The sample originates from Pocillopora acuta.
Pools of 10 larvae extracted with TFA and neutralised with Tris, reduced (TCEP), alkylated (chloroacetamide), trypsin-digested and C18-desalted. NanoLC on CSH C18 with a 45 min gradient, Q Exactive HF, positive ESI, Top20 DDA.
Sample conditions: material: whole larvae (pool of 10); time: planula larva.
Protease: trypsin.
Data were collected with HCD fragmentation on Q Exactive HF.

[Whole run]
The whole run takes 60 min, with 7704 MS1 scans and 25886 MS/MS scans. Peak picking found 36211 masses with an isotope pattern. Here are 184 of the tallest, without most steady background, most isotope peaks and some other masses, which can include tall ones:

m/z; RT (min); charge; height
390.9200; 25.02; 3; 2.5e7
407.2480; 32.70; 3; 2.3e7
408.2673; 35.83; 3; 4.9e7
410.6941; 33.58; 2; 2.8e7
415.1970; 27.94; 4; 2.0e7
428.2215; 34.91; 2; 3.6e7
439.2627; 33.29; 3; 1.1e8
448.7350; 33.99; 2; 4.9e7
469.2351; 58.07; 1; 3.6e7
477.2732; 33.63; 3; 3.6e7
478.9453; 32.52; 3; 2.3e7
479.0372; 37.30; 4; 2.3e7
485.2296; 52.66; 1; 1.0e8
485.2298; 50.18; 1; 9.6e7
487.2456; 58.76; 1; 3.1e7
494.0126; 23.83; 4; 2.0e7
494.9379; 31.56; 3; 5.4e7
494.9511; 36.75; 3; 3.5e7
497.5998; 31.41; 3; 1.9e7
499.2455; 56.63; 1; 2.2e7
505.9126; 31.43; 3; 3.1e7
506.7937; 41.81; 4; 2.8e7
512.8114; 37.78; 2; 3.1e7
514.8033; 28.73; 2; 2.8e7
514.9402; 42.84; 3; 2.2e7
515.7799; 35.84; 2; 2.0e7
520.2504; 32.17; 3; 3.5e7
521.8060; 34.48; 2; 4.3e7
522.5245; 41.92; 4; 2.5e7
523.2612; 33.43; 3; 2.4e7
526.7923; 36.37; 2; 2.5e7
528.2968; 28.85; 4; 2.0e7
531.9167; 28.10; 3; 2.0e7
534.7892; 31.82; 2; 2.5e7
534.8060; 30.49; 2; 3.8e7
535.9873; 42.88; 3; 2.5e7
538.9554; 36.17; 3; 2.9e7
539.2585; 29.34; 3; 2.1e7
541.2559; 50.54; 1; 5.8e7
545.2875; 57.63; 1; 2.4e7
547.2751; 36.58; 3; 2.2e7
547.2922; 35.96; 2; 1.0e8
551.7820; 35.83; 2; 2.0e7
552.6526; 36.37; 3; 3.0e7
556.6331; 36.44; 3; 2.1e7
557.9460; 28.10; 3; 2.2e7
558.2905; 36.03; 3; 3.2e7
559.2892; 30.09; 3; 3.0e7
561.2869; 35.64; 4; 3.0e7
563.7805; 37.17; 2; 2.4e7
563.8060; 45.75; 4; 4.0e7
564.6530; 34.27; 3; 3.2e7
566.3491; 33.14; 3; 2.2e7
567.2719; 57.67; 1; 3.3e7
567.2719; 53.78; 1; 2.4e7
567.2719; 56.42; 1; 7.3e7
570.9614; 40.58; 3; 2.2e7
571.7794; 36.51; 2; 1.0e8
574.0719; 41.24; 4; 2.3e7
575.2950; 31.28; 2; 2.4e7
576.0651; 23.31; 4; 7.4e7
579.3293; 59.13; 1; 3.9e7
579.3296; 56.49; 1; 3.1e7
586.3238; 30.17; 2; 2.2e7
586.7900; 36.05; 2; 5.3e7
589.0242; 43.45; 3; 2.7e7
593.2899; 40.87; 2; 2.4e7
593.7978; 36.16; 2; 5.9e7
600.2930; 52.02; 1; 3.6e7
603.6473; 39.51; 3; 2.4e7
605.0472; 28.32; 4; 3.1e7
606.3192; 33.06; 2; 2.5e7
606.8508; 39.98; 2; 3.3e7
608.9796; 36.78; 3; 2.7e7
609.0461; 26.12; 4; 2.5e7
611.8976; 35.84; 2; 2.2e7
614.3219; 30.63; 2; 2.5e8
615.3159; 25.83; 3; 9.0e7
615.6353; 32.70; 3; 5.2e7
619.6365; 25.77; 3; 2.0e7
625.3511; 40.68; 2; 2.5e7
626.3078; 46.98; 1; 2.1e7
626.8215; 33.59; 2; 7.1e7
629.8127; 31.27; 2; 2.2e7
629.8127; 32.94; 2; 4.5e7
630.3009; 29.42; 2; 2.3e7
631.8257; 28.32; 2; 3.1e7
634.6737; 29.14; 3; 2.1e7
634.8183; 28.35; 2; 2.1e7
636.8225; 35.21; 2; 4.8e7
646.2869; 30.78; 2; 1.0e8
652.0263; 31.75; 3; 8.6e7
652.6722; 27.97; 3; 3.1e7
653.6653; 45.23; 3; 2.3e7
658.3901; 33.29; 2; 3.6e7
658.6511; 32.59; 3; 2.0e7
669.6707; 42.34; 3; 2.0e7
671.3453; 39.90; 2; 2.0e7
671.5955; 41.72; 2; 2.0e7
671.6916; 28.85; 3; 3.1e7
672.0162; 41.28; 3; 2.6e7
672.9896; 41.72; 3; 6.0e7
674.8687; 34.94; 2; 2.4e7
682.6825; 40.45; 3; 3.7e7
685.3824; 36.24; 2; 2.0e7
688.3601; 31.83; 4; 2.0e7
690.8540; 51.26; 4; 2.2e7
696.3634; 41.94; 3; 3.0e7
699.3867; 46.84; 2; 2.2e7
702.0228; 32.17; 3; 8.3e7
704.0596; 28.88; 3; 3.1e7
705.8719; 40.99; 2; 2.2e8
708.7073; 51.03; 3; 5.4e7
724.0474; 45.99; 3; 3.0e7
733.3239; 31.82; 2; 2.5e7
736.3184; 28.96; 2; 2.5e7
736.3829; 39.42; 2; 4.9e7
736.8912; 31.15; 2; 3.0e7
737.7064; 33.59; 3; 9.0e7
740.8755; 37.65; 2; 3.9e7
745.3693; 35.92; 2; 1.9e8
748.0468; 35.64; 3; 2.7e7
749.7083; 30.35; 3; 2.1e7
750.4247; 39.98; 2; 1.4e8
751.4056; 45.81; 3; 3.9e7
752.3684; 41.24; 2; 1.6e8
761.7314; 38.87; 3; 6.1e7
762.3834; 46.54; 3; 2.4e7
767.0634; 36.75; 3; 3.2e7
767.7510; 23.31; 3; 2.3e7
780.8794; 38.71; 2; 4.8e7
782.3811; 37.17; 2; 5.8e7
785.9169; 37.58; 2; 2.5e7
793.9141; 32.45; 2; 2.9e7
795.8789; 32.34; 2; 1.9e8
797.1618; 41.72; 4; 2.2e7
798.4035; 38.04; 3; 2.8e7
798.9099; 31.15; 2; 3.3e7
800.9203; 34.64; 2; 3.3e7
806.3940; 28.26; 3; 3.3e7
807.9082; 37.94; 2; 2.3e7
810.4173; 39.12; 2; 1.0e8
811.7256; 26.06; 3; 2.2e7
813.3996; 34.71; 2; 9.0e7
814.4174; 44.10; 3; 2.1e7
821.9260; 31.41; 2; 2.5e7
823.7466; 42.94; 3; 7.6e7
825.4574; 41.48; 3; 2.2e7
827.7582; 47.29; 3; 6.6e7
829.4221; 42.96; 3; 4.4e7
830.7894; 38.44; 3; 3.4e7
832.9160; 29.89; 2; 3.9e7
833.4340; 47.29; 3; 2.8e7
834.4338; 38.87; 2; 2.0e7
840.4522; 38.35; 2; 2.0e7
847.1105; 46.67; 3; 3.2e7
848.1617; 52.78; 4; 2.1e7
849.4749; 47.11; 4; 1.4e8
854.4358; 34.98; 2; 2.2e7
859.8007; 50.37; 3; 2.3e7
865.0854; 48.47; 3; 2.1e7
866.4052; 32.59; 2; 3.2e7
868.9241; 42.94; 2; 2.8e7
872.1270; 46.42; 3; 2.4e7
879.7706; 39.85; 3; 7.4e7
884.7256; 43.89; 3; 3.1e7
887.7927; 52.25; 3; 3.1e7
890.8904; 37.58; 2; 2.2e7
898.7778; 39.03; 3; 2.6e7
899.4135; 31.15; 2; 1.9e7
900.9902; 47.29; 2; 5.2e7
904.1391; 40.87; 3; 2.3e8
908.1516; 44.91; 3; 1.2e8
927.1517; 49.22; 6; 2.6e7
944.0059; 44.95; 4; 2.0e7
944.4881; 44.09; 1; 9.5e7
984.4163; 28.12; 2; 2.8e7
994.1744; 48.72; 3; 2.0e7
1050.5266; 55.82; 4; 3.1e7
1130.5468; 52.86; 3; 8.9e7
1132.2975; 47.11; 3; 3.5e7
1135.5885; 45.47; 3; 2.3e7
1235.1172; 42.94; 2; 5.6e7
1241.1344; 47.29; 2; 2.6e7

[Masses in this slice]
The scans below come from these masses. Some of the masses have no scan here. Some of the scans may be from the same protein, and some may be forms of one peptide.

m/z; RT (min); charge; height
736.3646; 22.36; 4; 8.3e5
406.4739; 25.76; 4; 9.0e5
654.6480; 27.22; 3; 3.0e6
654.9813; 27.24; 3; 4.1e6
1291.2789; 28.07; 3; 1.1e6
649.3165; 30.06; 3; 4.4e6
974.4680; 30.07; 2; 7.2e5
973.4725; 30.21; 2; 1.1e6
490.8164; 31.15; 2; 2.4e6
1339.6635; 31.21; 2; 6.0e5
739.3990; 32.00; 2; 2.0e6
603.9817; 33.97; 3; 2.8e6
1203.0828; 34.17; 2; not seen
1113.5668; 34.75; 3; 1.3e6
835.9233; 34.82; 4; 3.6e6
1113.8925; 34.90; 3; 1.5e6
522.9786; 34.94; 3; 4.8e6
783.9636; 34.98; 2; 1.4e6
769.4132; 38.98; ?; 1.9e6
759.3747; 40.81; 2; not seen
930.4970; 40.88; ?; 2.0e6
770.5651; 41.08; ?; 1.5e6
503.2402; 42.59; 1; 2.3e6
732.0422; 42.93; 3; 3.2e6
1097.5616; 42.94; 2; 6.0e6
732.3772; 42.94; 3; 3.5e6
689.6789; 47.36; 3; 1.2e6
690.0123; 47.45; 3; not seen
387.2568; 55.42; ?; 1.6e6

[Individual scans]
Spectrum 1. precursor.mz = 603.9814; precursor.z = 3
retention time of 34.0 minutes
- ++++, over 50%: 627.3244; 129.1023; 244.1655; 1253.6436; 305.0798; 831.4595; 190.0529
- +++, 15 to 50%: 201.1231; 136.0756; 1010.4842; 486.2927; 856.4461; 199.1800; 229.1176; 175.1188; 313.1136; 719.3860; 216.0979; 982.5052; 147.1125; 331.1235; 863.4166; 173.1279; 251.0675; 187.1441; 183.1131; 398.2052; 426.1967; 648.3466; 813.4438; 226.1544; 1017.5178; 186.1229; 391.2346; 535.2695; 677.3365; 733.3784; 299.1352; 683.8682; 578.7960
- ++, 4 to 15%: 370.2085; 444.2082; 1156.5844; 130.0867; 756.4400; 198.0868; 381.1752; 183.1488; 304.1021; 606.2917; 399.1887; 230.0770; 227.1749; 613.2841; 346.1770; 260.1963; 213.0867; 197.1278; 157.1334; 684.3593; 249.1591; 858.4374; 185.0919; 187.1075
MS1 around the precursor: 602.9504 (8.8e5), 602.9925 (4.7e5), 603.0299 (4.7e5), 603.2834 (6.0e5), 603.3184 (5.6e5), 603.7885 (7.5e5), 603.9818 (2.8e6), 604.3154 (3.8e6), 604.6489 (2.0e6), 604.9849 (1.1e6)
Interpreted peaks: y1+ = 147.1125; y2+ = 244.1655; y3+ = 391.2346; y5+ = 648.3466; y6+ = 719.3860; y7+ = 856.4461; y10+ = 1156.5844; y10++ = 578.7960; y11+ = 1253.6436; y11++ = 627.3244; y12++ = 683.8682; b2+ = 229.1176; b4+ = 444.2082; y1-H2O+ = 129.1023; y1-NH3+ = 130.0867; y2-H2O+ = 226.1544; b4-H2O+ = 426.1967; a2+ = 201.1231; internal PSN = 299.1352; internal DNT-H2O = 313.1136; internal DNT = 331.1235; internal PSNV = 398.2052
First choice: LDNTLPSNVHAAWFPK, probability 0.99

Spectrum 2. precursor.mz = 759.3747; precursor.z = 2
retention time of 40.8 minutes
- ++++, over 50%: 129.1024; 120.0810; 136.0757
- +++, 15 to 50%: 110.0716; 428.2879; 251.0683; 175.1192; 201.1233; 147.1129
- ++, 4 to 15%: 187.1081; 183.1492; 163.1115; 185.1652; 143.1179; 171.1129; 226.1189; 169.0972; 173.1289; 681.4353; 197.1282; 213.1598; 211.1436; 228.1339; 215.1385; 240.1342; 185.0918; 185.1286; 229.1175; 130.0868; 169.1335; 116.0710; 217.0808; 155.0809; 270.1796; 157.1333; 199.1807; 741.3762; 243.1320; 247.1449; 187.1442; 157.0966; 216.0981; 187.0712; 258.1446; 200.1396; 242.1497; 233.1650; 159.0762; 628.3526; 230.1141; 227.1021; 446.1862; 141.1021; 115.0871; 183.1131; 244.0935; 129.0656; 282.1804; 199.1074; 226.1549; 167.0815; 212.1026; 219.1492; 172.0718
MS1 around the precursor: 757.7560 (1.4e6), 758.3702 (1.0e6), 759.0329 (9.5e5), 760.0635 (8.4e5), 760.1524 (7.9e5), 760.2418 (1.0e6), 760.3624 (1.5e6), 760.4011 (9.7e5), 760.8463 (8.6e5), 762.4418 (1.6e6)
Interpreted peaks: none made
First choice: not identified

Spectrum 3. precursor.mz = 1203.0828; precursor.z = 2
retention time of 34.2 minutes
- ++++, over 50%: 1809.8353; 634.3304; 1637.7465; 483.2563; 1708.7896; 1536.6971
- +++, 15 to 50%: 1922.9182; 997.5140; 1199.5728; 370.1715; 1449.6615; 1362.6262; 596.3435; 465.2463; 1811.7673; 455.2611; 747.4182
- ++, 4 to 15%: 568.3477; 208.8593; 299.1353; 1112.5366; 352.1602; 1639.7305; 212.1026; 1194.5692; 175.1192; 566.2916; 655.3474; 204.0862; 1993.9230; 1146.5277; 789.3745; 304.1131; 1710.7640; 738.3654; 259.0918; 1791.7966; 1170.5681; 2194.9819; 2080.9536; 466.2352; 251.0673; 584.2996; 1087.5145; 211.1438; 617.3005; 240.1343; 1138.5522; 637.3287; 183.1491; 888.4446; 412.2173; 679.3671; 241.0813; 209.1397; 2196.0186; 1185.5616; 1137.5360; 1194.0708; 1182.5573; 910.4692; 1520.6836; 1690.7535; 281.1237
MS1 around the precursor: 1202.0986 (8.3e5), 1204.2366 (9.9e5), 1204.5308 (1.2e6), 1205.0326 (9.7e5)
Interpreted peaks: y1+ = 175.1192; y5+ = 634.3304; y6+ = 747.4182; y7+ = 910.4692; y8+ = 997.5140; y9+ = 1112.5366; y10+ = 1199.5728; y11+ = 1362.6262; y12+ = 1449.6615; y13+ = 1536.6971; y14+ = 1637.7465; y15+ = 1708.7896; y16+ = 1809.8353; y17+ = 1922.9182; y18+ = 1993.9230; y19+ = 2080.9536; y20+ = 2194.9819; y21++ = 1146.5277; b2+ = 211.1438; b4+ = 412.2173; b5+ = 483.2563; b6+ = 596.3435; y5-NH3+ = 617.3005; y10-NH3+ = 1182.5573; y15-H2O+ = 1690.7535; y16-H2O+ = 1791.7966; y21-H2O++ = 1137.5360; b5-H2O+ = 465.2463; b5-NH3+ = 466.2352; b7-H2O+ = 679.3671; a2+ = 183.1491; a5+ = 455.2611; a6+ = 568.3477; p-H2O++ = 1194.0708; p-NH3++ = 1194.5692; internal PN = 212.1026; internal PNS-H2O = 281.1237; internal PNS = 299.1353; internal PNSA = 370.1715; internal PNSAIT = 584.2996
First choice: IPNSAITATSSYSDSYLPQYAR, probability 0.99

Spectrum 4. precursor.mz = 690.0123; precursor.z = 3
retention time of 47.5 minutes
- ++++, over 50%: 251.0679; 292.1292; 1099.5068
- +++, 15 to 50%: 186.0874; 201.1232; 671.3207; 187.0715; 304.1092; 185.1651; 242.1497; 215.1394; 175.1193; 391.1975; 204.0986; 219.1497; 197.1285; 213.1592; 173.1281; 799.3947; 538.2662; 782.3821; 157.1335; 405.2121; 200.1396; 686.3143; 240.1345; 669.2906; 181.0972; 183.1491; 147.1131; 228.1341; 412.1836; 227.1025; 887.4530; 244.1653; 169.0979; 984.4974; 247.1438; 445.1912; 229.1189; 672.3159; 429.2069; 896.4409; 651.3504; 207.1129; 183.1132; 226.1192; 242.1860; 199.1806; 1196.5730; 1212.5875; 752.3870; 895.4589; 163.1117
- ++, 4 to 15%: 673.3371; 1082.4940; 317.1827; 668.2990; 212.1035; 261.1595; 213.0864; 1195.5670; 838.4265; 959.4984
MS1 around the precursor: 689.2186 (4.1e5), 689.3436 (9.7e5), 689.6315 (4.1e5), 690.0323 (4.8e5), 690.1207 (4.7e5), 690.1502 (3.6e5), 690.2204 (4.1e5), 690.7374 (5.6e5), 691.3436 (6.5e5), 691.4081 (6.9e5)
Interpreted peaks: y2+ = 204.0986; y3+ = 317.1827; b5+ = 429.2069; b8+ = 686.3143; b9+ = 799.3947; b12+ = 1099.5068; b13+ = 1212.5875; y2-H2O+ = 186.0874; y2-NH3+ = 187.0715; b5-NH3+ = 412.1836; b8-H2O+ = 668.2990; b8-NH3+ = 669.2906; b13-NH3+ = 1195.5670; internal VGA = 228.1341; internal VYQ = 391.1975; internal YQL = 405.2121; internal FVYQ = 538.2662; b13-NH3+ iso1 = 1196.5730
First choice: TGNGVGAEINADIFVYQLQG isolated at M+2, probability 0.90

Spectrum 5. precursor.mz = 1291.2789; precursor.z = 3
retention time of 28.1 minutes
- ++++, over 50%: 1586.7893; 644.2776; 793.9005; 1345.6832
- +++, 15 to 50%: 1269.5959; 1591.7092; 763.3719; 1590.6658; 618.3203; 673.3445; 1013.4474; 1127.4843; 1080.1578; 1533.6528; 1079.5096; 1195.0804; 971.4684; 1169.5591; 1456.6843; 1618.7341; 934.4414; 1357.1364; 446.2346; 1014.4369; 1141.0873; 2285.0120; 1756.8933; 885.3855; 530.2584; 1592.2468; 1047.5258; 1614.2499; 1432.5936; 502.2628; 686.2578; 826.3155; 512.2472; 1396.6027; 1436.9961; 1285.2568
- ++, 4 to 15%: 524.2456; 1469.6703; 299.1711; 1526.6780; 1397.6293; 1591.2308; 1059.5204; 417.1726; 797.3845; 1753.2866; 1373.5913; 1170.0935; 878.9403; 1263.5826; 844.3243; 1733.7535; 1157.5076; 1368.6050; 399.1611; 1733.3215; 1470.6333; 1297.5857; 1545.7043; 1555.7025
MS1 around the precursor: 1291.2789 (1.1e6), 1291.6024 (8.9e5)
Interpreted peaks: y4+ = 446.2346; y7+ = 763.3719; y9+ = 934.4414; y10+ = 1047.5258; y13+ = 1345.6832; y13++ = 673.3445; y16+ = 1586.7893; y16++ = 793.9005; y18+ = 1756.8933; b6-NH3+ = 644.2776; b9-NH3+ = 885.3855; b10-NH3+ = 1013.4474; b15-NH3+ = 1432.5936; b17-NH3+ = 1590.6658; internal GIQ = 299.1711
First choice: QGFRGDP[Oxidation]GAQGSM[Oxidation]GATGPP[Oxidation]GIQGLP[Oxidation]GAP[Oxidation]GKLGNP[Oxidation]GFP[Oxidation]GTR, probability 0.30

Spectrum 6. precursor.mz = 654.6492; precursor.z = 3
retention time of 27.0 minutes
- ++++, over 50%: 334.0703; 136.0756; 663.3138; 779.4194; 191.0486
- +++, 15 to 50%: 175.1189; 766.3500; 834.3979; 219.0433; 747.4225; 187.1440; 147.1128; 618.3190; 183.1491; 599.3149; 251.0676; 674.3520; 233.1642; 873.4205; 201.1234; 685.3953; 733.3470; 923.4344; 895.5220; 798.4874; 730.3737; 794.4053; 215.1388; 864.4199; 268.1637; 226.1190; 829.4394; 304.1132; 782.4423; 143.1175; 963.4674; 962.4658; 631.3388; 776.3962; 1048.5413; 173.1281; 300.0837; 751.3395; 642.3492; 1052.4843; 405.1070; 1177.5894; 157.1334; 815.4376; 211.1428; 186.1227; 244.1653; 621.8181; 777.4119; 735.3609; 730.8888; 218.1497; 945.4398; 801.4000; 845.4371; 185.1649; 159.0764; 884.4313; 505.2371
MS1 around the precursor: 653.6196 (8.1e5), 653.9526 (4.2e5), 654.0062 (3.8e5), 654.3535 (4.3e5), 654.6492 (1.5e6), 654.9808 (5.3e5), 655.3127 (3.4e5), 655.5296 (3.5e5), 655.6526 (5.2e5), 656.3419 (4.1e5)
Interpreted peaks: y1+ = 147.1128; y6+ = 663.3138; y7+ = 776.3962; y10+ = 1048.5413; y11+ = 1177.5894; y13++ = 674.3520; y14++ = 730.8888; y15++ = 779.4194; b2+ = 219.0433; b3+ = 334.0703; b4+ = 405.1070; y6-CH4SO+ = 599.3149; y13-CH4SO++ = 642.3492; y15-CH4SO++ = 747.4225; a2+ = 191.0486; internal PLG = 268.1637
First choice: DCDAPLGIESGKIPNSAM[+15.9949]K, probability 0.90

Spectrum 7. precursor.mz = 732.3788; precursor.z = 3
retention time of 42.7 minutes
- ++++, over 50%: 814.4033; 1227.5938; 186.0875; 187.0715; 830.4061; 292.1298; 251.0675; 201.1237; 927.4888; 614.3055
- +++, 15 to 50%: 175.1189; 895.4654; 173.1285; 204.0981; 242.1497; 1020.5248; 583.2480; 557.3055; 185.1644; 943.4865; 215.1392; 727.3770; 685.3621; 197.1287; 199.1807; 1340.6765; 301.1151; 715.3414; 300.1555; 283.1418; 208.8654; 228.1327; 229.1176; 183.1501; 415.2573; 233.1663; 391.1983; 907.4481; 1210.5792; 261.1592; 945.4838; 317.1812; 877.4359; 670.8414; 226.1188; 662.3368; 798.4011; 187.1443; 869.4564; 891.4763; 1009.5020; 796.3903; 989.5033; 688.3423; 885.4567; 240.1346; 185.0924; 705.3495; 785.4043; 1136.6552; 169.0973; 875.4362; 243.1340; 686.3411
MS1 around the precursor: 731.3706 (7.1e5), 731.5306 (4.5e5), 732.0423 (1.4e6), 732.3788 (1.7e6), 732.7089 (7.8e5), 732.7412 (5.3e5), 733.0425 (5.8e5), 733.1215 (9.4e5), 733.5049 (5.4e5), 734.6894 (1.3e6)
Interpreted peaks: y2+ = 204.0981; y3+ = 317.1812; b6+ = 557.3055; b8+ = 685.3621; b9+ = 814.4033; b10+ = 927.4888; b13+ = 1227.5938; b13++ = 614.3055; b14+ = 1340.6765; b14++ = 670.8414; b17++ = 875.4362; y2-H2O+ = 186.0875; y2-NH3+ = 187.0715; y3-NH3+ = 300.1555; b9-H2O+ = 796.3903; b13-NH3+ = 1210.5792; b16-NH3++ = 785.4043; internal VGA = 228.1327; internal NAD = 301.1151; internal VYQ = 391.1983
First choice: KTGNGVGAEINADIFVYQLQG isolated at M+1, probability 0.90

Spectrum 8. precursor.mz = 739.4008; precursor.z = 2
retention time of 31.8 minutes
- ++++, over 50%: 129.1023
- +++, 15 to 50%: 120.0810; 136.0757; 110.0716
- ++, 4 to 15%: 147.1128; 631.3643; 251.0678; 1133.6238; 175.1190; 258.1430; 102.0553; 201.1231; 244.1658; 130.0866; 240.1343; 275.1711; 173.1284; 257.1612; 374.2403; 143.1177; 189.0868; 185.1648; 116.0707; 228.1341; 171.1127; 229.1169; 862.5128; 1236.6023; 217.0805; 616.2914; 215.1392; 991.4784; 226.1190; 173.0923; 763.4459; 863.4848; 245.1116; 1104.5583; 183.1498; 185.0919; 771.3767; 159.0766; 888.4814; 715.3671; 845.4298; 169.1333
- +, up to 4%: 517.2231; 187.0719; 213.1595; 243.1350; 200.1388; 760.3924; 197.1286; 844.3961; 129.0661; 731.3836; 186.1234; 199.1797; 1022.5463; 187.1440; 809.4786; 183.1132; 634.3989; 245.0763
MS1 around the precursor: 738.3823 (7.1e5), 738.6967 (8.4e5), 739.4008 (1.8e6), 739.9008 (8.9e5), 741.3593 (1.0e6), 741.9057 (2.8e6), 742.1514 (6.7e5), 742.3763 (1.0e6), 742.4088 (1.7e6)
Interpreted peaks: y1+ = 147.1128; y2+ = 275.1711; y10+ = 1104.5583; b3+ = 374.2403; b9+ = 991.4784; y1-H2O+ = 129.1023; y1-NH3+ = 130.0866; y2-H2O+ = 257.1612; y2-NH3+ = 258.1430; imm(E) = 102.0553; imm(F) = 120.0810
First choice: IFIASDNTEVIQK, probability 0.65

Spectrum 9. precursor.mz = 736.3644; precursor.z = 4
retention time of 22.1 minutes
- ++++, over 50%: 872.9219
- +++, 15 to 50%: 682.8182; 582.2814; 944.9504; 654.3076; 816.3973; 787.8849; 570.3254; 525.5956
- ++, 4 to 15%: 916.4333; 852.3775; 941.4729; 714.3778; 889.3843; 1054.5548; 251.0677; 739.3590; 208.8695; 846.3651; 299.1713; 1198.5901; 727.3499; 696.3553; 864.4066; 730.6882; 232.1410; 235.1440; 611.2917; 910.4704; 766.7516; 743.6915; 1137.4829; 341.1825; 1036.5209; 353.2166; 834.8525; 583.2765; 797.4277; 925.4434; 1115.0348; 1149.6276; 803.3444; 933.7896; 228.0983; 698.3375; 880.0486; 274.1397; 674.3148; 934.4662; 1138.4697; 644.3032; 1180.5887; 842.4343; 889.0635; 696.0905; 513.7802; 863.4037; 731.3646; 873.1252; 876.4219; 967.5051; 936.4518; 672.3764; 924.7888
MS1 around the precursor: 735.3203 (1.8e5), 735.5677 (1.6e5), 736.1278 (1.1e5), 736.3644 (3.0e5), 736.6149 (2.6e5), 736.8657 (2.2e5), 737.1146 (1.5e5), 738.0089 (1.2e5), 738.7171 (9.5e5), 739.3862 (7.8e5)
Interpreted peaks: y2+ = 232.1410; y13++ = 654.3076; y14++ = 682.8182; y15++ = 739.3590; y16++ = 787.8849; y16+++ = 525.5956; y17++ = 816.3973; y18++ = 872.9219; y18+++ = 582.2814; y19++ = 916.4333; y19+++ = 611.2917; y20++ = 944.9504; y24++ = 1115.0348; y24+++ = 743.6915; b8+ = 714.3778; b11+ = 941.4729; b12+ = 1054.5548; b14+ = 1198.5901; b21++ = 910.4704; y14-NH3++ = 674.3148; y18-NH3++ = 864.4066; b7-H2O+ = 583.2765; b8-H2O+ = 696.3553; b14-H2O+ = 1180.5887; internal P[Oxidation]GG = 228.0983; internal P[Oxidation]GK = 299.1713; internal GLP[Oxidation]G = 341.1825; internal P[Oxidation]GKTGL = 570.3254
First choice: GSP[Oxidation]GKTGLP[Oxidation]GGLGSP[Oxidation]GPIGPSGNRGYSGAEGR, probability 0.35

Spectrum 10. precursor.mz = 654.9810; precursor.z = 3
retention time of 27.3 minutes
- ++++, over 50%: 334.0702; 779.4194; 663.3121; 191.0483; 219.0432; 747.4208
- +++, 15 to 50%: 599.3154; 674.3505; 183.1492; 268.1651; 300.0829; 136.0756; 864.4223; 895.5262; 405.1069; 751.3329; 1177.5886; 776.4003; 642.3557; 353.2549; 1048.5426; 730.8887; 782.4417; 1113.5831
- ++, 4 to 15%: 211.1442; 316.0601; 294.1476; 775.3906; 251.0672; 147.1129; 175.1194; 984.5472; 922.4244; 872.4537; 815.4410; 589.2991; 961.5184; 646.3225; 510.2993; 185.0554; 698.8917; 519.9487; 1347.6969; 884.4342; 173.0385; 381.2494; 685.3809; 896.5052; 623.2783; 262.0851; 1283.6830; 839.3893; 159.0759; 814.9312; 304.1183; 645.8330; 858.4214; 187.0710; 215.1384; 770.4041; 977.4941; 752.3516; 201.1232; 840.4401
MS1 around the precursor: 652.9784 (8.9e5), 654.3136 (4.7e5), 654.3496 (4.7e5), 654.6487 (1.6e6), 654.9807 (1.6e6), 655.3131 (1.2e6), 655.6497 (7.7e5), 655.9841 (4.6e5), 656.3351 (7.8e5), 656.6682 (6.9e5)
Interpreted peaks: y1+ = 147.1129; y2+ = 294.1476; y6+ = 663.3121; y7+ = 776.4003; y9+ = 961.5184; y10+ = 1048.5426; y11+ = 1177.5886; y11++ = 589.2991; y12++ = 645.8330; y13+ = 1347.6969; y13++ = 674.3505; y14++ = 730.8887; y15++ = 779.4194; y16++ = 814.9312; y17++ = 872.4537; b2+ = 219.0432; b3+ = 334.0702; b4+ = 405.1069; y6-CH4SO+ = 599.3154; y10-CH4SO+ = 984.5472; y11-CH4SO+ = 1113.5831; y13-CH4SO++ = 642.3557; y14-CH4SO++ = 698.8917; y15-CH4SO++ = 747.4208; y15-H2O++ = 770.4041; b3-H2O+ = 316.0601; a2+ = 191.0483; internal SA = 159.0759; internal PL-CO = 183.1492; internal DA = 187.0710; internal PL = 211.1442; internal PLG = 268.1651; internal PLGI = 381.2494
First choice: DCDAPLGIESGKIPNSAM[+15.9949]K isolated at M+1, probability 0.90

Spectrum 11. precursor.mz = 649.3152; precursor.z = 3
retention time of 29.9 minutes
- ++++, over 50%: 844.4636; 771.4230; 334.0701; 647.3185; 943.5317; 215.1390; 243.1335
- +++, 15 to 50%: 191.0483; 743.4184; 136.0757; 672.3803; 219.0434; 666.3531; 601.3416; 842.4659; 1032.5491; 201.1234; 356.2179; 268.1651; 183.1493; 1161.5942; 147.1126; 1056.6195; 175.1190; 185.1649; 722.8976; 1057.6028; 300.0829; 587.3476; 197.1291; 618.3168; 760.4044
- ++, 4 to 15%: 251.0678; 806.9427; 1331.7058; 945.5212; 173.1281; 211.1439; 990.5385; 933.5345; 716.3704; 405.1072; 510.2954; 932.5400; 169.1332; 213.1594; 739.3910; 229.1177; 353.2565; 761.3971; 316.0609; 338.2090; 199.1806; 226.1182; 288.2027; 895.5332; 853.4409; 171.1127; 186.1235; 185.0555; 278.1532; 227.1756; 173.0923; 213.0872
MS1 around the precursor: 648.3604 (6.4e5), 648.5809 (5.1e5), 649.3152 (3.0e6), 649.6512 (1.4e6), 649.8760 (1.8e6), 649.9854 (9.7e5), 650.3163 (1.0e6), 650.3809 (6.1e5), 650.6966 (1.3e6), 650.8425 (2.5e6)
Relative to scan 6, the neutral mass is about 16.00 Da lighter. The peaks in common include that scan's b2+, b3+, b4+ and y1+. Moved by the same mass, divided by the ion's charge: scan 6's y6+ to 647.3185, y7+ to 760.4044, y10+ to 1032.5491, y11+ to 1161.5942, y13++ to 666.3531.
Interpreted peaks: y1+ = 147.1126; y2+ = 278.1532; y6+ = 647.3185; y7+ = 760.4044; y9+ = 945.5212; y10+ = 1032.5491; y11+ = 1161.5942; y13+ = 1331.7058; y13++ = 666.3531; y14++ = 722.8976; y15++ = 771.4230; y16++ = 806.9427; b2+ = 219.0434; b3+ = 334.0701; b4+ = 405.1072; b3-H2O+ = 316.0609; a2+ = 191.0483; internal PLG = 268.1651; internal PLGIE = 510.2954
First choice: DCDAPLGIESGKIPNSAMK, probability 0.90

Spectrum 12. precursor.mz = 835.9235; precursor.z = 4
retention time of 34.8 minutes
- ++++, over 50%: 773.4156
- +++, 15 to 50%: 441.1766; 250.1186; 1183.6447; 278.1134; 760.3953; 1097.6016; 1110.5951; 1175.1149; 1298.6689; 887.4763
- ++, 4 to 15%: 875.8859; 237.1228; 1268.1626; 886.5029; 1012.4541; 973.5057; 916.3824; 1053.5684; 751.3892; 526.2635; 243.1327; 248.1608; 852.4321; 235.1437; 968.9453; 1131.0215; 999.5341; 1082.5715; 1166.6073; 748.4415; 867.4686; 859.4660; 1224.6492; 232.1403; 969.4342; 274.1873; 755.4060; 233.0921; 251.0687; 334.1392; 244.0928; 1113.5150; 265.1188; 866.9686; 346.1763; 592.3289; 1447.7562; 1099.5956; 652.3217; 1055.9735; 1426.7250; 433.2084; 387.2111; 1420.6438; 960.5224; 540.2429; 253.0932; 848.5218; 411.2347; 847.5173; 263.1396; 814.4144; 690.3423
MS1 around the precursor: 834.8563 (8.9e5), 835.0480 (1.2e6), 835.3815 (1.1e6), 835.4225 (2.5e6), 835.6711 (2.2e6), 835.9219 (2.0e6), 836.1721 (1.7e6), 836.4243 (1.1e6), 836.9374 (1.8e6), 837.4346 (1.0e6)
Interpreted peaks: y2+ = 248.1608; y7+ = 773.4156; y7++ = 387.2111; y8+ = 886.5029; y15++ = 866.9686; y18++ = 1053.5684; y20++ = 1110.5951; y21++ = 1175.1149; y22++ = 1224.6492; y23++ = 1268.1626; b2+ = 278.1134; b3+ = 441.1766; b4+ = 540.2429; y7-H2O+ = 755.4060; y21-NH3++ = 1166.6073; a2+ = 250.1186; internal YV-CO = 235.1437; internal TY-CO = 237.1228; internal EN = 244.0928; internal YV = 263.1396; internal TY = 265.1188; internal PANK = 411.2347; internal PANKD = 526.2635; y15++ iso1 = 867.4686
First choice: NYYVTYSVEGGPYLAYKENQLIPANKDTK isolated at M+2, probability 0.90

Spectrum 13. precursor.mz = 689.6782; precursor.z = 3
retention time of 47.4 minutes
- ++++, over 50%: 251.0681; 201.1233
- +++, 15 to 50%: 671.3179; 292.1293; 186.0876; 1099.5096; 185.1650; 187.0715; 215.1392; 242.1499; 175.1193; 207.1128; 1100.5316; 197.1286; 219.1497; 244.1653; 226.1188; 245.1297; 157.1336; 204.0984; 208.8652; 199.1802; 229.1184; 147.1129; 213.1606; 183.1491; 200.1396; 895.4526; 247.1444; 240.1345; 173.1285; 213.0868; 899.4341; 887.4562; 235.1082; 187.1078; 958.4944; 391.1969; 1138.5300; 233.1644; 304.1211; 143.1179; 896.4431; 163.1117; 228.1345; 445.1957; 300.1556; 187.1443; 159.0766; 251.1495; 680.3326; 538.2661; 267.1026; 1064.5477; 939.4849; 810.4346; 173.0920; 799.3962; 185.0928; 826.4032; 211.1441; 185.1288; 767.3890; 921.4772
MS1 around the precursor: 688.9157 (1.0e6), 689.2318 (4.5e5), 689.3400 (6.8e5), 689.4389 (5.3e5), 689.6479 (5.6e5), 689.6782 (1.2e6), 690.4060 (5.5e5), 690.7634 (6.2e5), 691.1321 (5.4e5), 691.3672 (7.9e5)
Interpreted peaks: y2+ = 204.0984; b2+ = 159.0766; b9+ = 799.3962; b12+ = 1099.5096; y2-H2O+ = 186.0876; y2-NH3+ = 187.0715; y3-NH3+ = 300.1556; y9-H2O+ = 1064.5477
First choice: TGNGVGAEINADIFVYQLQG isolated at M+1, probability 0.60

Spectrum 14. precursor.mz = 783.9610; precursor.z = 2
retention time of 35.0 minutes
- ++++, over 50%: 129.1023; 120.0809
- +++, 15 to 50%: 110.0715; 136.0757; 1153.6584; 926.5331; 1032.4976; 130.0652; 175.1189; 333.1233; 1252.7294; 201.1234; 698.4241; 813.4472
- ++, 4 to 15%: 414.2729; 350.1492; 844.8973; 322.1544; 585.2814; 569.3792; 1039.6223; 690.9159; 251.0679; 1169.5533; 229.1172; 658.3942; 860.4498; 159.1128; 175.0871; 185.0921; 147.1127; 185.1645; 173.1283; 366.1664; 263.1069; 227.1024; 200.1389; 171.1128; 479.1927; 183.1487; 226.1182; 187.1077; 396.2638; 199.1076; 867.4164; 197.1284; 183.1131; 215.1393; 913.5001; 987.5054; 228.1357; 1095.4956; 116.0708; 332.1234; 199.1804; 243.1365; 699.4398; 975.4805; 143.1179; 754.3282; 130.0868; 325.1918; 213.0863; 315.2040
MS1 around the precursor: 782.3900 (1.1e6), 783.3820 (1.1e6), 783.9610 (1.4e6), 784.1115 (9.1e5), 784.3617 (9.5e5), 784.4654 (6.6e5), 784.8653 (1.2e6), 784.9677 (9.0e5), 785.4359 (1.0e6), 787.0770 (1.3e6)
Interpreted peaks: y1+ = 175.1189; y5+ = 569.3792; y6+ = 698.4241; y7+ = 813.4472; y8+ = 926.5331; y9+ = 1039.6223; y10+ = 1153.6584; y11+ = 1252.7294; y12++ = 690.9159; b2+ = 187.1077; b3+ = 315.2040; b4+ = 414.2729; b4-H2O+ = 396.2638; a2+ = 159.1128
First choice: SVKVNILDEPIIAR, probability 0.99

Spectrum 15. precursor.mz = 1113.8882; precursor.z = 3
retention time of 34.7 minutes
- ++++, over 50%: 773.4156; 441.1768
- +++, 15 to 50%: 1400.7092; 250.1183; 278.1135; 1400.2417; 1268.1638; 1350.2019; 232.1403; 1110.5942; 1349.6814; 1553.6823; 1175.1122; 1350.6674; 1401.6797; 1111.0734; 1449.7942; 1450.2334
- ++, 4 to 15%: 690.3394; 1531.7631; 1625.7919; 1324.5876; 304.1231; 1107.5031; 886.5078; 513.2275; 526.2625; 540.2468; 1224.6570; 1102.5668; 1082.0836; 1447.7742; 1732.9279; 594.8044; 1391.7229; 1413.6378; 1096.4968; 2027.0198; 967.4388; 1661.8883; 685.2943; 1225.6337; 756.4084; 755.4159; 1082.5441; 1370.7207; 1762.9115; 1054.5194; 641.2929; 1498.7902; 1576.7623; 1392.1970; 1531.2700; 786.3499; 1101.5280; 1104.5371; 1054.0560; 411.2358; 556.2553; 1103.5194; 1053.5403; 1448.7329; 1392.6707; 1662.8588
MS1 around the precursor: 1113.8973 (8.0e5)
Interpreted peaks: y7+ = 773.4156; y8+ = 886.5078; y12+ = 1370.7207; y14+ = 1661.8883; y15+ = 1732.9279; y19++ = 1082.0836; y20++ = 1110.5942; y21++ = 1175.1122; y22++ = 1224.6570; y23++ = 1268.1638; y24++ = 1349.6814; y27++ = 1531.2700; b2+ = 278.1135; b3+ = 441.1768; b4+ = 540.2468; b5+ = 641.2929; y7-H2O+ = 755.4159; y25-NH3++ = 1391.7229; b6-H2O+ = 786.3499; a2+ = 250.1183; internal PANK = 411.2358; internal PANKD = 526.2625; y27++ iso1 = 1531.7631
First choice: NYYVTYSVEGGPYLAYKENQLIPANKDTK isolated at M+1, probability 0.99

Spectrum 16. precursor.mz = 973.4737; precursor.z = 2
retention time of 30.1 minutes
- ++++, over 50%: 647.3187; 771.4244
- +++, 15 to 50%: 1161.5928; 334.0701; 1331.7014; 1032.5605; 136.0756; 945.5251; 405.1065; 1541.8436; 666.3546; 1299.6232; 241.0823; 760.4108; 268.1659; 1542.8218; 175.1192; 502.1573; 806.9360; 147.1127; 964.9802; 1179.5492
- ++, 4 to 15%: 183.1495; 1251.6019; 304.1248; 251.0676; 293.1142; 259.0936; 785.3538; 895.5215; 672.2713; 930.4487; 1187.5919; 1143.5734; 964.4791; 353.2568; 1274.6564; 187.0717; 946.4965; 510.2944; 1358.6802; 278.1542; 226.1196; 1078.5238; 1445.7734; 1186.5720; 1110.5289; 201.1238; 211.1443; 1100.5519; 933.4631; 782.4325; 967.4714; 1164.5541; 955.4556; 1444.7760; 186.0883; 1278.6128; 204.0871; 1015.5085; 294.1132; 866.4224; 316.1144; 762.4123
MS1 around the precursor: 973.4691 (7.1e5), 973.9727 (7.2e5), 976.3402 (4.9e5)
The same neutral mass as scan 11, in a different charge state and at about the same time. Recurring here: that scan's y7+, y9+, y10+, y11+, y13+, y13++, y15++ and y16++.
Interpreted peaks: y1+ = 147.1127; y2+ = 278.1542; y6+ = 647.3187; y7+ = 760.4108; y9+ = 945.5251; y10+ = 1032.5605; y11+ = 1161.5928; y12+ = 1274.6564; y13+ = 1331.7014; y13++ = 666.3546; y14+ = 1444.7760; y15+ = 1541.8436; y15++ = 771.4244; y16++ = 806.9360; b3+ = 334.0701; b4+ = 405.1065; b5+ = 502.1573; b7+ = 672.2713; b8+ = 785.3538; b13+ = 1299.6232; y10-NH3+ = 1015.5085; y11-H2O+ = 1143.5734; y15-H2O++ = 762.4123; p-H2O++ = 964.4791; internal PL-CO = 183.1495; internal DA = 187.0717; internal PL = 211.1443; internal PLG = 268.1659; internal PLGIE = 510.2944; p-H2O++ iso1 = 964.9802; y14+ iso1 = 1445.7734
First choice: DCDAPLGIESGKIPNSAMK, probability 0.90

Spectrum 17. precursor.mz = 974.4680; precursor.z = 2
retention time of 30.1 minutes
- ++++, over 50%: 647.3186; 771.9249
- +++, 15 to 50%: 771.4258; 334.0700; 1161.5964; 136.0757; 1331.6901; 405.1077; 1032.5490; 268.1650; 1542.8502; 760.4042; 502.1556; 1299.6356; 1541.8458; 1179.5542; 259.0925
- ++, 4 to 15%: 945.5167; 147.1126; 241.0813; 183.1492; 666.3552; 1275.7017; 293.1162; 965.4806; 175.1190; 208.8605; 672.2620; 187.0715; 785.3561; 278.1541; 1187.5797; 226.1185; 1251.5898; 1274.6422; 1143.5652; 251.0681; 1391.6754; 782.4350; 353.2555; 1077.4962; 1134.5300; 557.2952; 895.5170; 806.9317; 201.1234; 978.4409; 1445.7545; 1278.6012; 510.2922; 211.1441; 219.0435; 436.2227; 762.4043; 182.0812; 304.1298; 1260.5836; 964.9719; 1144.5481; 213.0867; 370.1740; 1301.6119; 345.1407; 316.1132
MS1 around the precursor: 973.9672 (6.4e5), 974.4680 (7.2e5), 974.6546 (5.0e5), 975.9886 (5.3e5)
Interpreted peaks: y1+ = 147.1126; y2+ = 278.1541; y4+ = 436.2227; y6+ = 647.3186; y7+ = 760.4042; y9+ = 945.5167; y10+ = 1032.5490; y11+ = 1161.5964; y13+ = 1331.6901; y13++ = 666.3552; y15+ = 1541.8458; y15++ = 771.4258; y16++ = 806.9317; b2+ = 219.0435; b3+ = 334.0700; b4+ = 405.1077; b5+ = 502.1556; b7+ = 672.2620; b8+ = 785.3561; b13+ = 1299.6356; y11-H2O+ = 1143.5652; y15-H2O++ = 762.4043; p-NH3++ = 964.9719; internal PL-CO = 183.1492; internal DA = 187.0715; internal PL = 211.1441; internal PLG = 268.1650; internal PNSA = 370.1740; internal PLGIE = 510.2922; y15++ iso1 = 771.9249; p-NH3++ iso1 = 965.4806; y15+ iso1 = 1542.8502
First choice: DCDAPLGIESGKIPNSAMK isolated at M+2, probability 0.90

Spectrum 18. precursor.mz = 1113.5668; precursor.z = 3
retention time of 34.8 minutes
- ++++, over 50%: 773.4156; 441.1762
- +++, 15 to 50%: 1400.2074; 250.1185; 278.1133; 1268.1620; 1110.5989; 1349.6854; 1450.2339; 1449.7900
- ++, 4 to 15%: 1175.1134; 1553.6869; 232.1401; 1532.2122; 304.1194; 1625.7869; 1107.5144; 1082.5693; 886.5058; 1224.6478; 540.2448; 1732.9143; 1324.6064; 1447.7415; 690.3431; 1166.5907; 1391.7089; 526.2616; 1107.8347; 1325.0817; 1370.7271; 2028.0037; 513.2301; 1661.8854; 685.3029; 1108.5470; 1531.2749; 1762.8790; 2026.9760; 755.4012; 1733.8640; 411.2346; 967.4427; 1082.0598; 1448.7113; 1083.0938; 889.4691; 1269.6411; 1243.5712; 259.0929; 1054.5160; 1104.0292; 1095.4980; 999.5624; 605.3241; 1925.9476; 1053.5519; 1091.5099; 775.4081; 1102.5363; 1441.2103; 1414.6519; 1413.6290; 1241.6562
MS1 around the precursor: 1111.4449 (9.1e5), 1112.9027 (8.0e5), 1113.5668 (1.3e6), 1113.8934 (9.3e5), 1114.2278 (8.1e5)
Interpreted peaks: y5+ = 605.3241; y7+ = 773.4156; y8+ = 886.5058; y12+ = 1370.7271; y14+ = 1661.8854; y15+ = 1732.9143; y18++ = 1053.5519; y19++ = 1082.0598; y20++ = 1110.5989; y21++ = 1175.1134; y22++ = 1224.6478; y23++ = 1268.1620; y24++ = 1349.6854; y25++ = 1400.2074; y27++ = 1531.2749; b2+ = 278.1133; b3+ = 441.1762; b4+ = 540.2448; y7-H2O+ = 755.4012; y21-NH3++ = 1166.5907; y25-NH3++ = 1391.7089; y26-NH3++ = 1441.2103; a2+ = 250.1185; internal PANK = 411.2346; internal PANKD = 526.2616; y19++ iso1 = 1082.5693
First choice: NYYVTYSVEGGPYLAYKENQLIPANKDTK, probability 0.90

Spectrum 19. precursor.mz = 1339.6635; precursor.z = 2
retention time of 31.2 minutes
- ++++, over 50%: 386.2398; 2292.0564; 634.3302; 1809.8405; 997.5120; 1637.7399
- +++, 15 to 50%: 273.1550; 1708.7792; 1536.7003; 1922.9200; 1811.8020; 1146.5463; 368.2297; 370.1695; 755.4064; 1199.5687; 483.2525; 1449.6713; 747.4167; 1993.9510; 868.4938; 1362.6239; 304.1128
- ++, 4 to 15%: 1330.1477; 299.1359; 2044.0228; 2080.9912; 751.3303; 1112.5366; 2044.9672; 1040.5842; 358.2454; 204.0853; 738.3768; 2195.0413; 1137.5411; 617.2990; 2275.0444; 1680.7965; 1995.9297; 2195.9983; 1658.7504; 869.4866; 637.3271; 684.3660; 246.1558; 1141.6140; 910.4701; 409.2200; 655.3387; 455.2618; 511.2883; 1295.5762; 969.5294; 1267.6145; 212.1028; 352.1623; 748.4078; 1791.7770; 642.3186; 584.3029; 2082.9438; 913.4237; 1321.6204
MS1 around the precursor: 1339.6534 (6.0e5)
Interpreted peaks: y2+ = 246.1558; y3+ = 409.2200; y5+ = 634.3302; y6+ = 747.4167; y7+ = 910.4701; y8+ = 997.5120; y9+ = 1112.5366; y10+ = 1199.5687; y11+ = 1362.6239; y12+ = 1449.6713; y13+ = 1536.7003; y14+ = 1637.7399; y15+ = 1708.7792; y16+ = 1809.8405; y17+ = 1922.9200; y18+ = 1993.9510; y19+ = 2080.9912; y20+ = 2195.0413; y21+ = 2292.0564; y21++ = 1146.5463; b3+ = 273.1550; b4+ = 386.2398; b7+ = 684.3660; b8+ = 755.4064; b9+ = 868.4938; b10+ = 969.5294; b11+ = 1040.5842; b12+ = 1141.6140; b17+ = 1680.7965; b20+ = 2044.0228; y5-NH3+ = 617.2990; y21-NH3+ = 2275.0444; y21-H2O++ = 1137.5411; b4-H2O+ = 368.2297; b8-NH3+ = 738.3768; a4+ = 358.2454; p-H2O++ = 1330.1477; internal PN = 212.1028; internal PNS = 299.1359; internal PNSA = 370.1695; internal PNSAI = 483.2525; internal PNSAIT = 584.3029
First choice: SGKIPNSAITATSSYSDSYLPQYAR isolated at M+1, probability 0.99

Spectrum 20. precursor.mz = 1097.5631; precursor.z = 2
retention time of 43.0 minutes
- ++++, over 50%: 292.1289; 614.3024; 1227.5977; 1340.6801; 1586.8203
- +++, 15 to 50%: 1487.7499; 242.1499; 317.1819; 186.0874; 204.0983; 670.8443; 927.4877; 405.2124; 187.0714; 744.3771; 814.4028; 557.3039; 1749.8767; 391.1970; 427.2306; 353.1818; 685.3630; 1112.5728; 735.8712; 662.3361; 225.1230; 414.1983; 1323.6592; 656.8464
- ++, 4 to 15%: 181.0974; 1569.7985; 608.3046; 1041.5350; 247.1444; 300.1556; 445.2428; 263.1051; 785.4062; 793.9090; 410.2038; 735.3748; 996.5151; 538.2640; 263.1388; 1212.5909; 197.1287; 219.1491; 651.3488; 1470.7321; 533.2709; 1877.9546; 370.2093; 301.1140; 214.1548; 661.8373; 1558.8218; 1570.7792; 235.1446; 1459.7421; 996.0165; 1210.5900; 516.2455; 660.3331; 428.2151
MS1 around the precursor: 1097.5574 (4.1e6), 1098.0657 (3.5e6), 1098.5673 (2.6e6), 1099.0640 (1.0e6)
Interpreted peaks: y2+ = 204.0983; y3+ = 317.1819; y4+ = 445.2428; y5+ = 608.3046; b6+ = 557.3039; b8+ = 685.3630; b9+ = 814.4028; b10+ = 927.4877; b11+ = 1041.5350; b12+ = 1112.5728; b13+ = 1227.5977; b13++ = 614.3024; b14+ = 1340.6801; b14++ = 670.8443; b15+ = 1487.7499; b15++ = 744.3771; b16+ = 1586.8203; b16++ = 793.9090; b17+ = 1749.8767; b18+ = 1877.9546; b19++ = 996.0165; y2-H2O+ = 186.0874; y2-NH3+ = 187.0714; y3-NH3+ = 300.1556; y4-H2O+ = 427.2306; y4-NH3+ = 428.2151; b14-NH3+ = 1323.6592; b14-H2O++ = 661.8373; b14-NH3++ = 662.3361; b15-NH3+ = 1470.7321; b15-H2O++ = 735.3748; b15-NH3++ = 735.8712; b16-NH3+ = 1569.7985; b16-NH3++ = 785.4062; a16+ = 1558.8218; internal QL-CO = 214.1548; internal FV-CO = 219.1491; internal VY-CO = 235.1446; internal QL = 242.1499; internal FV = 247.1444; internal VY = 263.1388; internal YQ = 292.1289; internal NAD = 301.1140; internal QLQ = 370.2093; internal VYQ = 391.1970; internal YQL = 405.2124; internal INAD = 414.1983; internal YQLQ = 533.2709; internal FVYQ = 538.2640; b19++ iso1 = 996.5151
First choice: KTGNGVGAEINADIFVYQLQG, probability 0.99

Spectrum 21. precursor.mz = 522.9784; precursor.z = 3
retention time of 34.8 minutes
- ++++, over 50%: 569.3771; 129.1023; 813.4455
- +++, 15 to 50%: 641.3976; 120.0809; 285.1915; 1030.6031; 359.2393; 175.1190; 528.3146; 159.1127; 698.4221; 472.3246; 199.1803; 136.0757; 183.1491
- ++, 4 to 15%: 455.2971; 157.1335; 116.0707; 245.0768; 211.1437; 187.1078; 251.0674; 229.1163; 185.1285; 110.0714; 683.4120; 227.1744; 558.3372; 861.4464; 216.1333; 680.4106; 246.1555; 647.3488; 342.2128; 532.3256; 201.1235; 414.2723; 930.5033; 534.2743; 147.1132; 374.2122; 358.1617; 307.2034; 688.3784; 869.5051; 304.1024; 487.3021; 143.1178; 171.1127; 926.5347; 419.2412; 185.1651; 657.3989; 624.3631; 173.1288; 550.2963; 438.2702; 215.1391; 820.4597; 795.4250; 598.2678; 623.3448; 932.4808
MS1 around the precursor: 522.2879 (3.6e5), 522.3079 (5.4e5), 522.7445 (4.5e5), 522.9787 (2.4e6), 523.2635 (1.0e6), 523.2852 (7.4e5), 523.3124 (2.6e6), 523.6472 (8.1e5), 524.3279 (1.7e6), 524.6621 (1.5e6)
The same neutral mass as scan 14, at another charge and at about the same time. Recurring here: that scan's b2+, b4+, y1+, y5+, y6+, y7+ and y8+.
Interpreted peaks: y1+ = 175.1190; y2+ = 246.1555; y3+ = 359.2393; y4+ = 472.3246; y5+ = 569.3771; y5++ = 285.1915; y6+ = 698.4221; y7+ = 813.4455; y8+ = 926.5347; b2+ = 187.1078; b4+ = 414.2723; b5+ = 528.3146; b6+ = 641.3976; b8+ = 869.5051; y3-NH3+ = 342.2128; y4-NH3+ = 455.2971; y6-H2O+ = 680.4106; a2+ = 159.1127; internal IA-CO = 157.1335; internal PI-CO = 183.1491; internal IA = 185.1285; internal IL-CO = 199.1803; internal LD-CO = 201.1235; internal PI = 211.1437; internal IL = 227.1744; internal LD = 229.1163; internal DE = 245.0768; internal LDE = 358.1617
First choice: SVKVNILDEPIIAR, probability 0.99

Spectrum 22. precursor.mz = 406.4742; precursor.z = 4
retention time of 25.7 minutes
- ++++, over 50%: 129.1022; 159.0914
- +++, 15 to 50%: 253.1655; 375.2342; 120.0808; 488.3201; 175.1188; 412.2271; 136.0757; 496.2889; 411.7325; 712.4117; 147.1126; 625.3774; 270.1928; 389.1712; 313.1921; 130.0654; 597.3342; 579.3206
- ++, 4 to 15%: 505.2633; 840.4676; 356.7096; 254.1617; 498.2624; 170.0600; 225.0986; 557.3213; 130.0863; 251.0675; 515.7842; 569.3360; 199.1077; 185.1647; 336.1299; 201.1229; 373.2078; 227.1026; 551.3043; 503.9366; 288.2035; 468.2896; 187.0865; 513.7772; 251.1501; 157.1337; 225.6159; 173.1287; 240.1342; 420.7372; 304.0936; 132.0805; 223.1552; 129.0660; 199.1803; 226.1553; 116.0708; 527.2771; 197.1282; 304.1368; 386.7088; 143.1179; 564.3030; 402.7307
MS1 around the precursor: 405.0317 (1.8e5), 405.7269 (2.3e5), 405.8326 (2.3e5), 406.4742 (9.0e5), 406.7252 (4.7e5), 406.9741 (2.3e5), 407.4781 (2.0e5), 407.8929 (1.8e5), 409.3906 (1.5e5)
Interpreted peaks: y1+ = 175.1188; y2+ = 288.2035; y3+ = 375.2342; y4+ = 488.3201; y5+ = 625.3774; y5++ = 313.1921; y6+ = 712.4117; y6++ = 356.7096; y7+ = 840.4676; y7++ = 420.7372; y8++ = 513.7772; y9++ = 564.3030; y12+++ = 503.9366; b2+ = 270.1928; b4+ = 496.2889; b5+ = 597.3342; y7-H2O++ = 411.7325; y7-NH3++ = 412.2271; y8-NH3++ = 505.2633; b2-NH3+ = 253.1655; b4-NH3++ = 240.1342; b5-H2O+ = 579.3206; a4+ = 468.2896; internal IS-CO = 173.1287; internal PE-CO = 199.1077; internal IS = 201.1229; internal HI-CO = 223.1552; internal SH = 225.0986; internal PE = 227.1026; internal HI = 251.1501; internal RP = 254.1617; imm(W) = 159.0914
First choice: IRPETWQSHISLR, probability 0.99

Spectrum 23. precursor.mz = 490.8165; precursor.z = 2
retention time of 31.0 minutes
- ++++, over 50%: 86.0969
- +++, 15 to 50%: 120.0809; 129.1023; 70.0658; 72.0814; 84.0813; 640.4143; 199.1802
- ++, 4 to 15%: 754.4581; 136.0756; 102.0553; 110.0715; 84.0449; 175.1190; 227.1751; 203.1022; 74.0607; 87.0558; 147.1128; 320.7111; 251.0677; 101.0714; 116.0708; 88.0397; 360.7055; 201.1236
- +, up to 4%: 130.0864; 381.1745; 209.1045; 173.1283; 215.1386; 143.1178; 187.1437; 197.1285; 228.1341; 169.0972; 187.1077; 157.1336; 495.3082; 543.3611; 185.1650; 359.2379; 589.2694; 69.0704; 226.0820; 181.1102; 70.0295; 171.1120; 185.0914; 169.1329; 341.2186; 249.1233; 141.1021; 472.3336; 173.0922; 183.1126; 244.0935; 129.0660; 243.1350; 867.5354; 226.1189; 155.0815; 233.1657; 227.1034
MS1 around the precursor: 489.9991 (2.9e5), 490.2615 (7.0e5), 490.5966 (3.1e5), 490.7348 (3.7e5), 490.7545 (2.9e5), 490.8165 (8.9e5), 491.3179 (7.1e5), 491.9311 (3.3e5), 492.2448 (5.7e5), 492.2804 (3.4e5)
Interpreted peaks: y1+ = 175.1190; y3+ = 359.2379; y5+ = 543.3611; y6+ = 640.4143; y6++ = 320.7111; y7+ = 754.4581; y8+ = 867.5354; b2+ = 227.1751; b3+ = 341.2186; a2+ = 199.1802; imm(P) = 70.0658; imm(L/I) = 86.0969; imm(N) = 87.0558
First choice: ILNPAIIAR, probability 0.99

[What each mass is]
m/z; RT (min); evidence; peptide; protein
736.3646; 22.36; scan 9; GSP[Oxidation]GKTGLP[Oxidation]GGLGSP[Oxidation]GPIGPSGNRGYSGAEGR (only a guess); Uncharacterized protein (A0AAU9WZH1), if the peptide is right
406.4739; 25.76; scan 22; IRPETWQSHISLR; a variant or close relative of F5/8 type C domain-containing protein (A0AAU9WC68)
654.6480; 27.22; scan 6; DCDAPLGIESGKIPNSAM[+15.9949]K; F5/8 type C domain-containing protein (A0AAU9WC68)
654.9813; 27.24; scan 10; DCDAPLGIESGKIPNSAM[+15.9949]K isolated at M+1; F5/8 type C domain-containing protein (A0AAU9WC68)
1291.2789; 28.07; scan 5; QGFRGDP[Oxidation]GAQGSM[Oxidation]GATGPP[Oxidation]GIQGLP[Oxidation]GAP[Oxidation]GKLGNP[Oxidation]GFP[Oxidation]GTR (only a guess); Uncharacterized protein (A0AAU9WZH1), if the peptide is right
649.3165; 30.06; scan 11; DCDAPLGIESGKIPNSAMK; F5/8 type C domain-containing protein (A0AAU9WC68)
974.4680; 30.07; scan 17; DCDAPLGIESGKIPNSAMK isolated at M+2; F5/8 type C domain-containing protein (A0AAU9WC68)
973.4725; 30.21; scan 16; DCDAPLGIESGKIPNSAMK; F5/8 type C domain-containing protein (A0AAU9WC68)
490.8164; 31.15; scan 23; ILNPAIIAR; F5/8 type C domain-containing protein (A0AAU9WC68)
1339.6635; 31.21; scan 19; SGKIPNSAITATSSYSDSYLPQYAR isolated at M+1; F5/8 type C domain-containing protein (A0AAU9WC68)
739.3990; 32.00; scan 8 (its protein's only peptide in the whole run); IFIASDNTEVIQK (uncertain); Uncharacterized protein (A0AAU9XMX0), if the peptide is right (rests on one peptide)
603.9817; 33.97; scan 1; LDNTLPSNVHAAWFPK; F5/8 type C domain-containing protein (A0AAU9WC68)
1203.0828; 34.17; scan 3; IPNSAITATSSYSDSYLPQYAR; F5/8 type C domain-containing protein (A0AAU9WC68)
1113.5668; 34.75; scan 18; NYYVTYSVEGGPYLAYKENQLIPANKDTK; F5/8 type C domain-containing protein (A0AAU9WC68)
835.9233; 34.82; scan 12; NYYVTYSVEGGPYLAYKENQLIPANKDTK isolated at M+2; F5/8 type C domain-containing protein (A0AAU9WC68)
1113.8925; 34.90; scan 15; NYYVTYSVEGGPYLAYKENQLIPANKDTK isolated at M+1; F5/8 type C domain-containing protein (A0AAU9WC68)
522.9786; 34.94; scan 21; SVKVNILDEPIIAR; F5/8 type C domain-containing protein (A0AAU9WC68)
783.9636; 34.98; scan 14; SVKVNILDEPIIAR; F5/8 type C domain-containing protein (A0AAU9WC68)
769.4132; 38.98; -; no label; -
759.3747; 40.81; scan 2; no label; -
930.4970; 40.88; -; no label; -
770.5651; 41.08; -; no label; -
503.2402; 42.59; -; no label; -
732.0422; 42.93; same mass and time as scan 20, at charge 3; KTGNGVGAEINADIFVYQLQG; F5/8 type C domain-containing protein (A0AAU9WC68)
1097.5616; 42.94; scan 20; KTGNGVGAEINADIFVYQLQG; F5/8 type C domain-containing protein (A0AAU9WC68)
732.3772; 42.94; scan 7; KTGNGVGAEINADIFVYQLQG isolated at M+1; F5/8 type C domain-containing protein (A0AAU9WC68)
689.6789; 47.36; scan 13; TGNGVGAEINADIFVYQLQG isolated at M+1 (uncertain); F5/8 type C domain-containing protein (A0AAU9WC68), if the peptide is right
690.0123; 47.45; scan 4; TGNGVGAEINADIFVYQLQG isolated at M+2; F5/8 type C domain-containing protein (A0AAU9WC68)
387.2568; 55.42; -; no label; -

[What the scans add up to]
- Scans 1, 3, 4, 6, 7, 10, 11, 12, 14, 15, 16, 17, 18, 19, 20, 21, 22 and 23: 10 peptides of F5/8 type C domain-containing protein (PMEA_00001637, A0AAU9WC68, Pocillopora meandrina) or of its close relatives. Scan 13 may belong here too.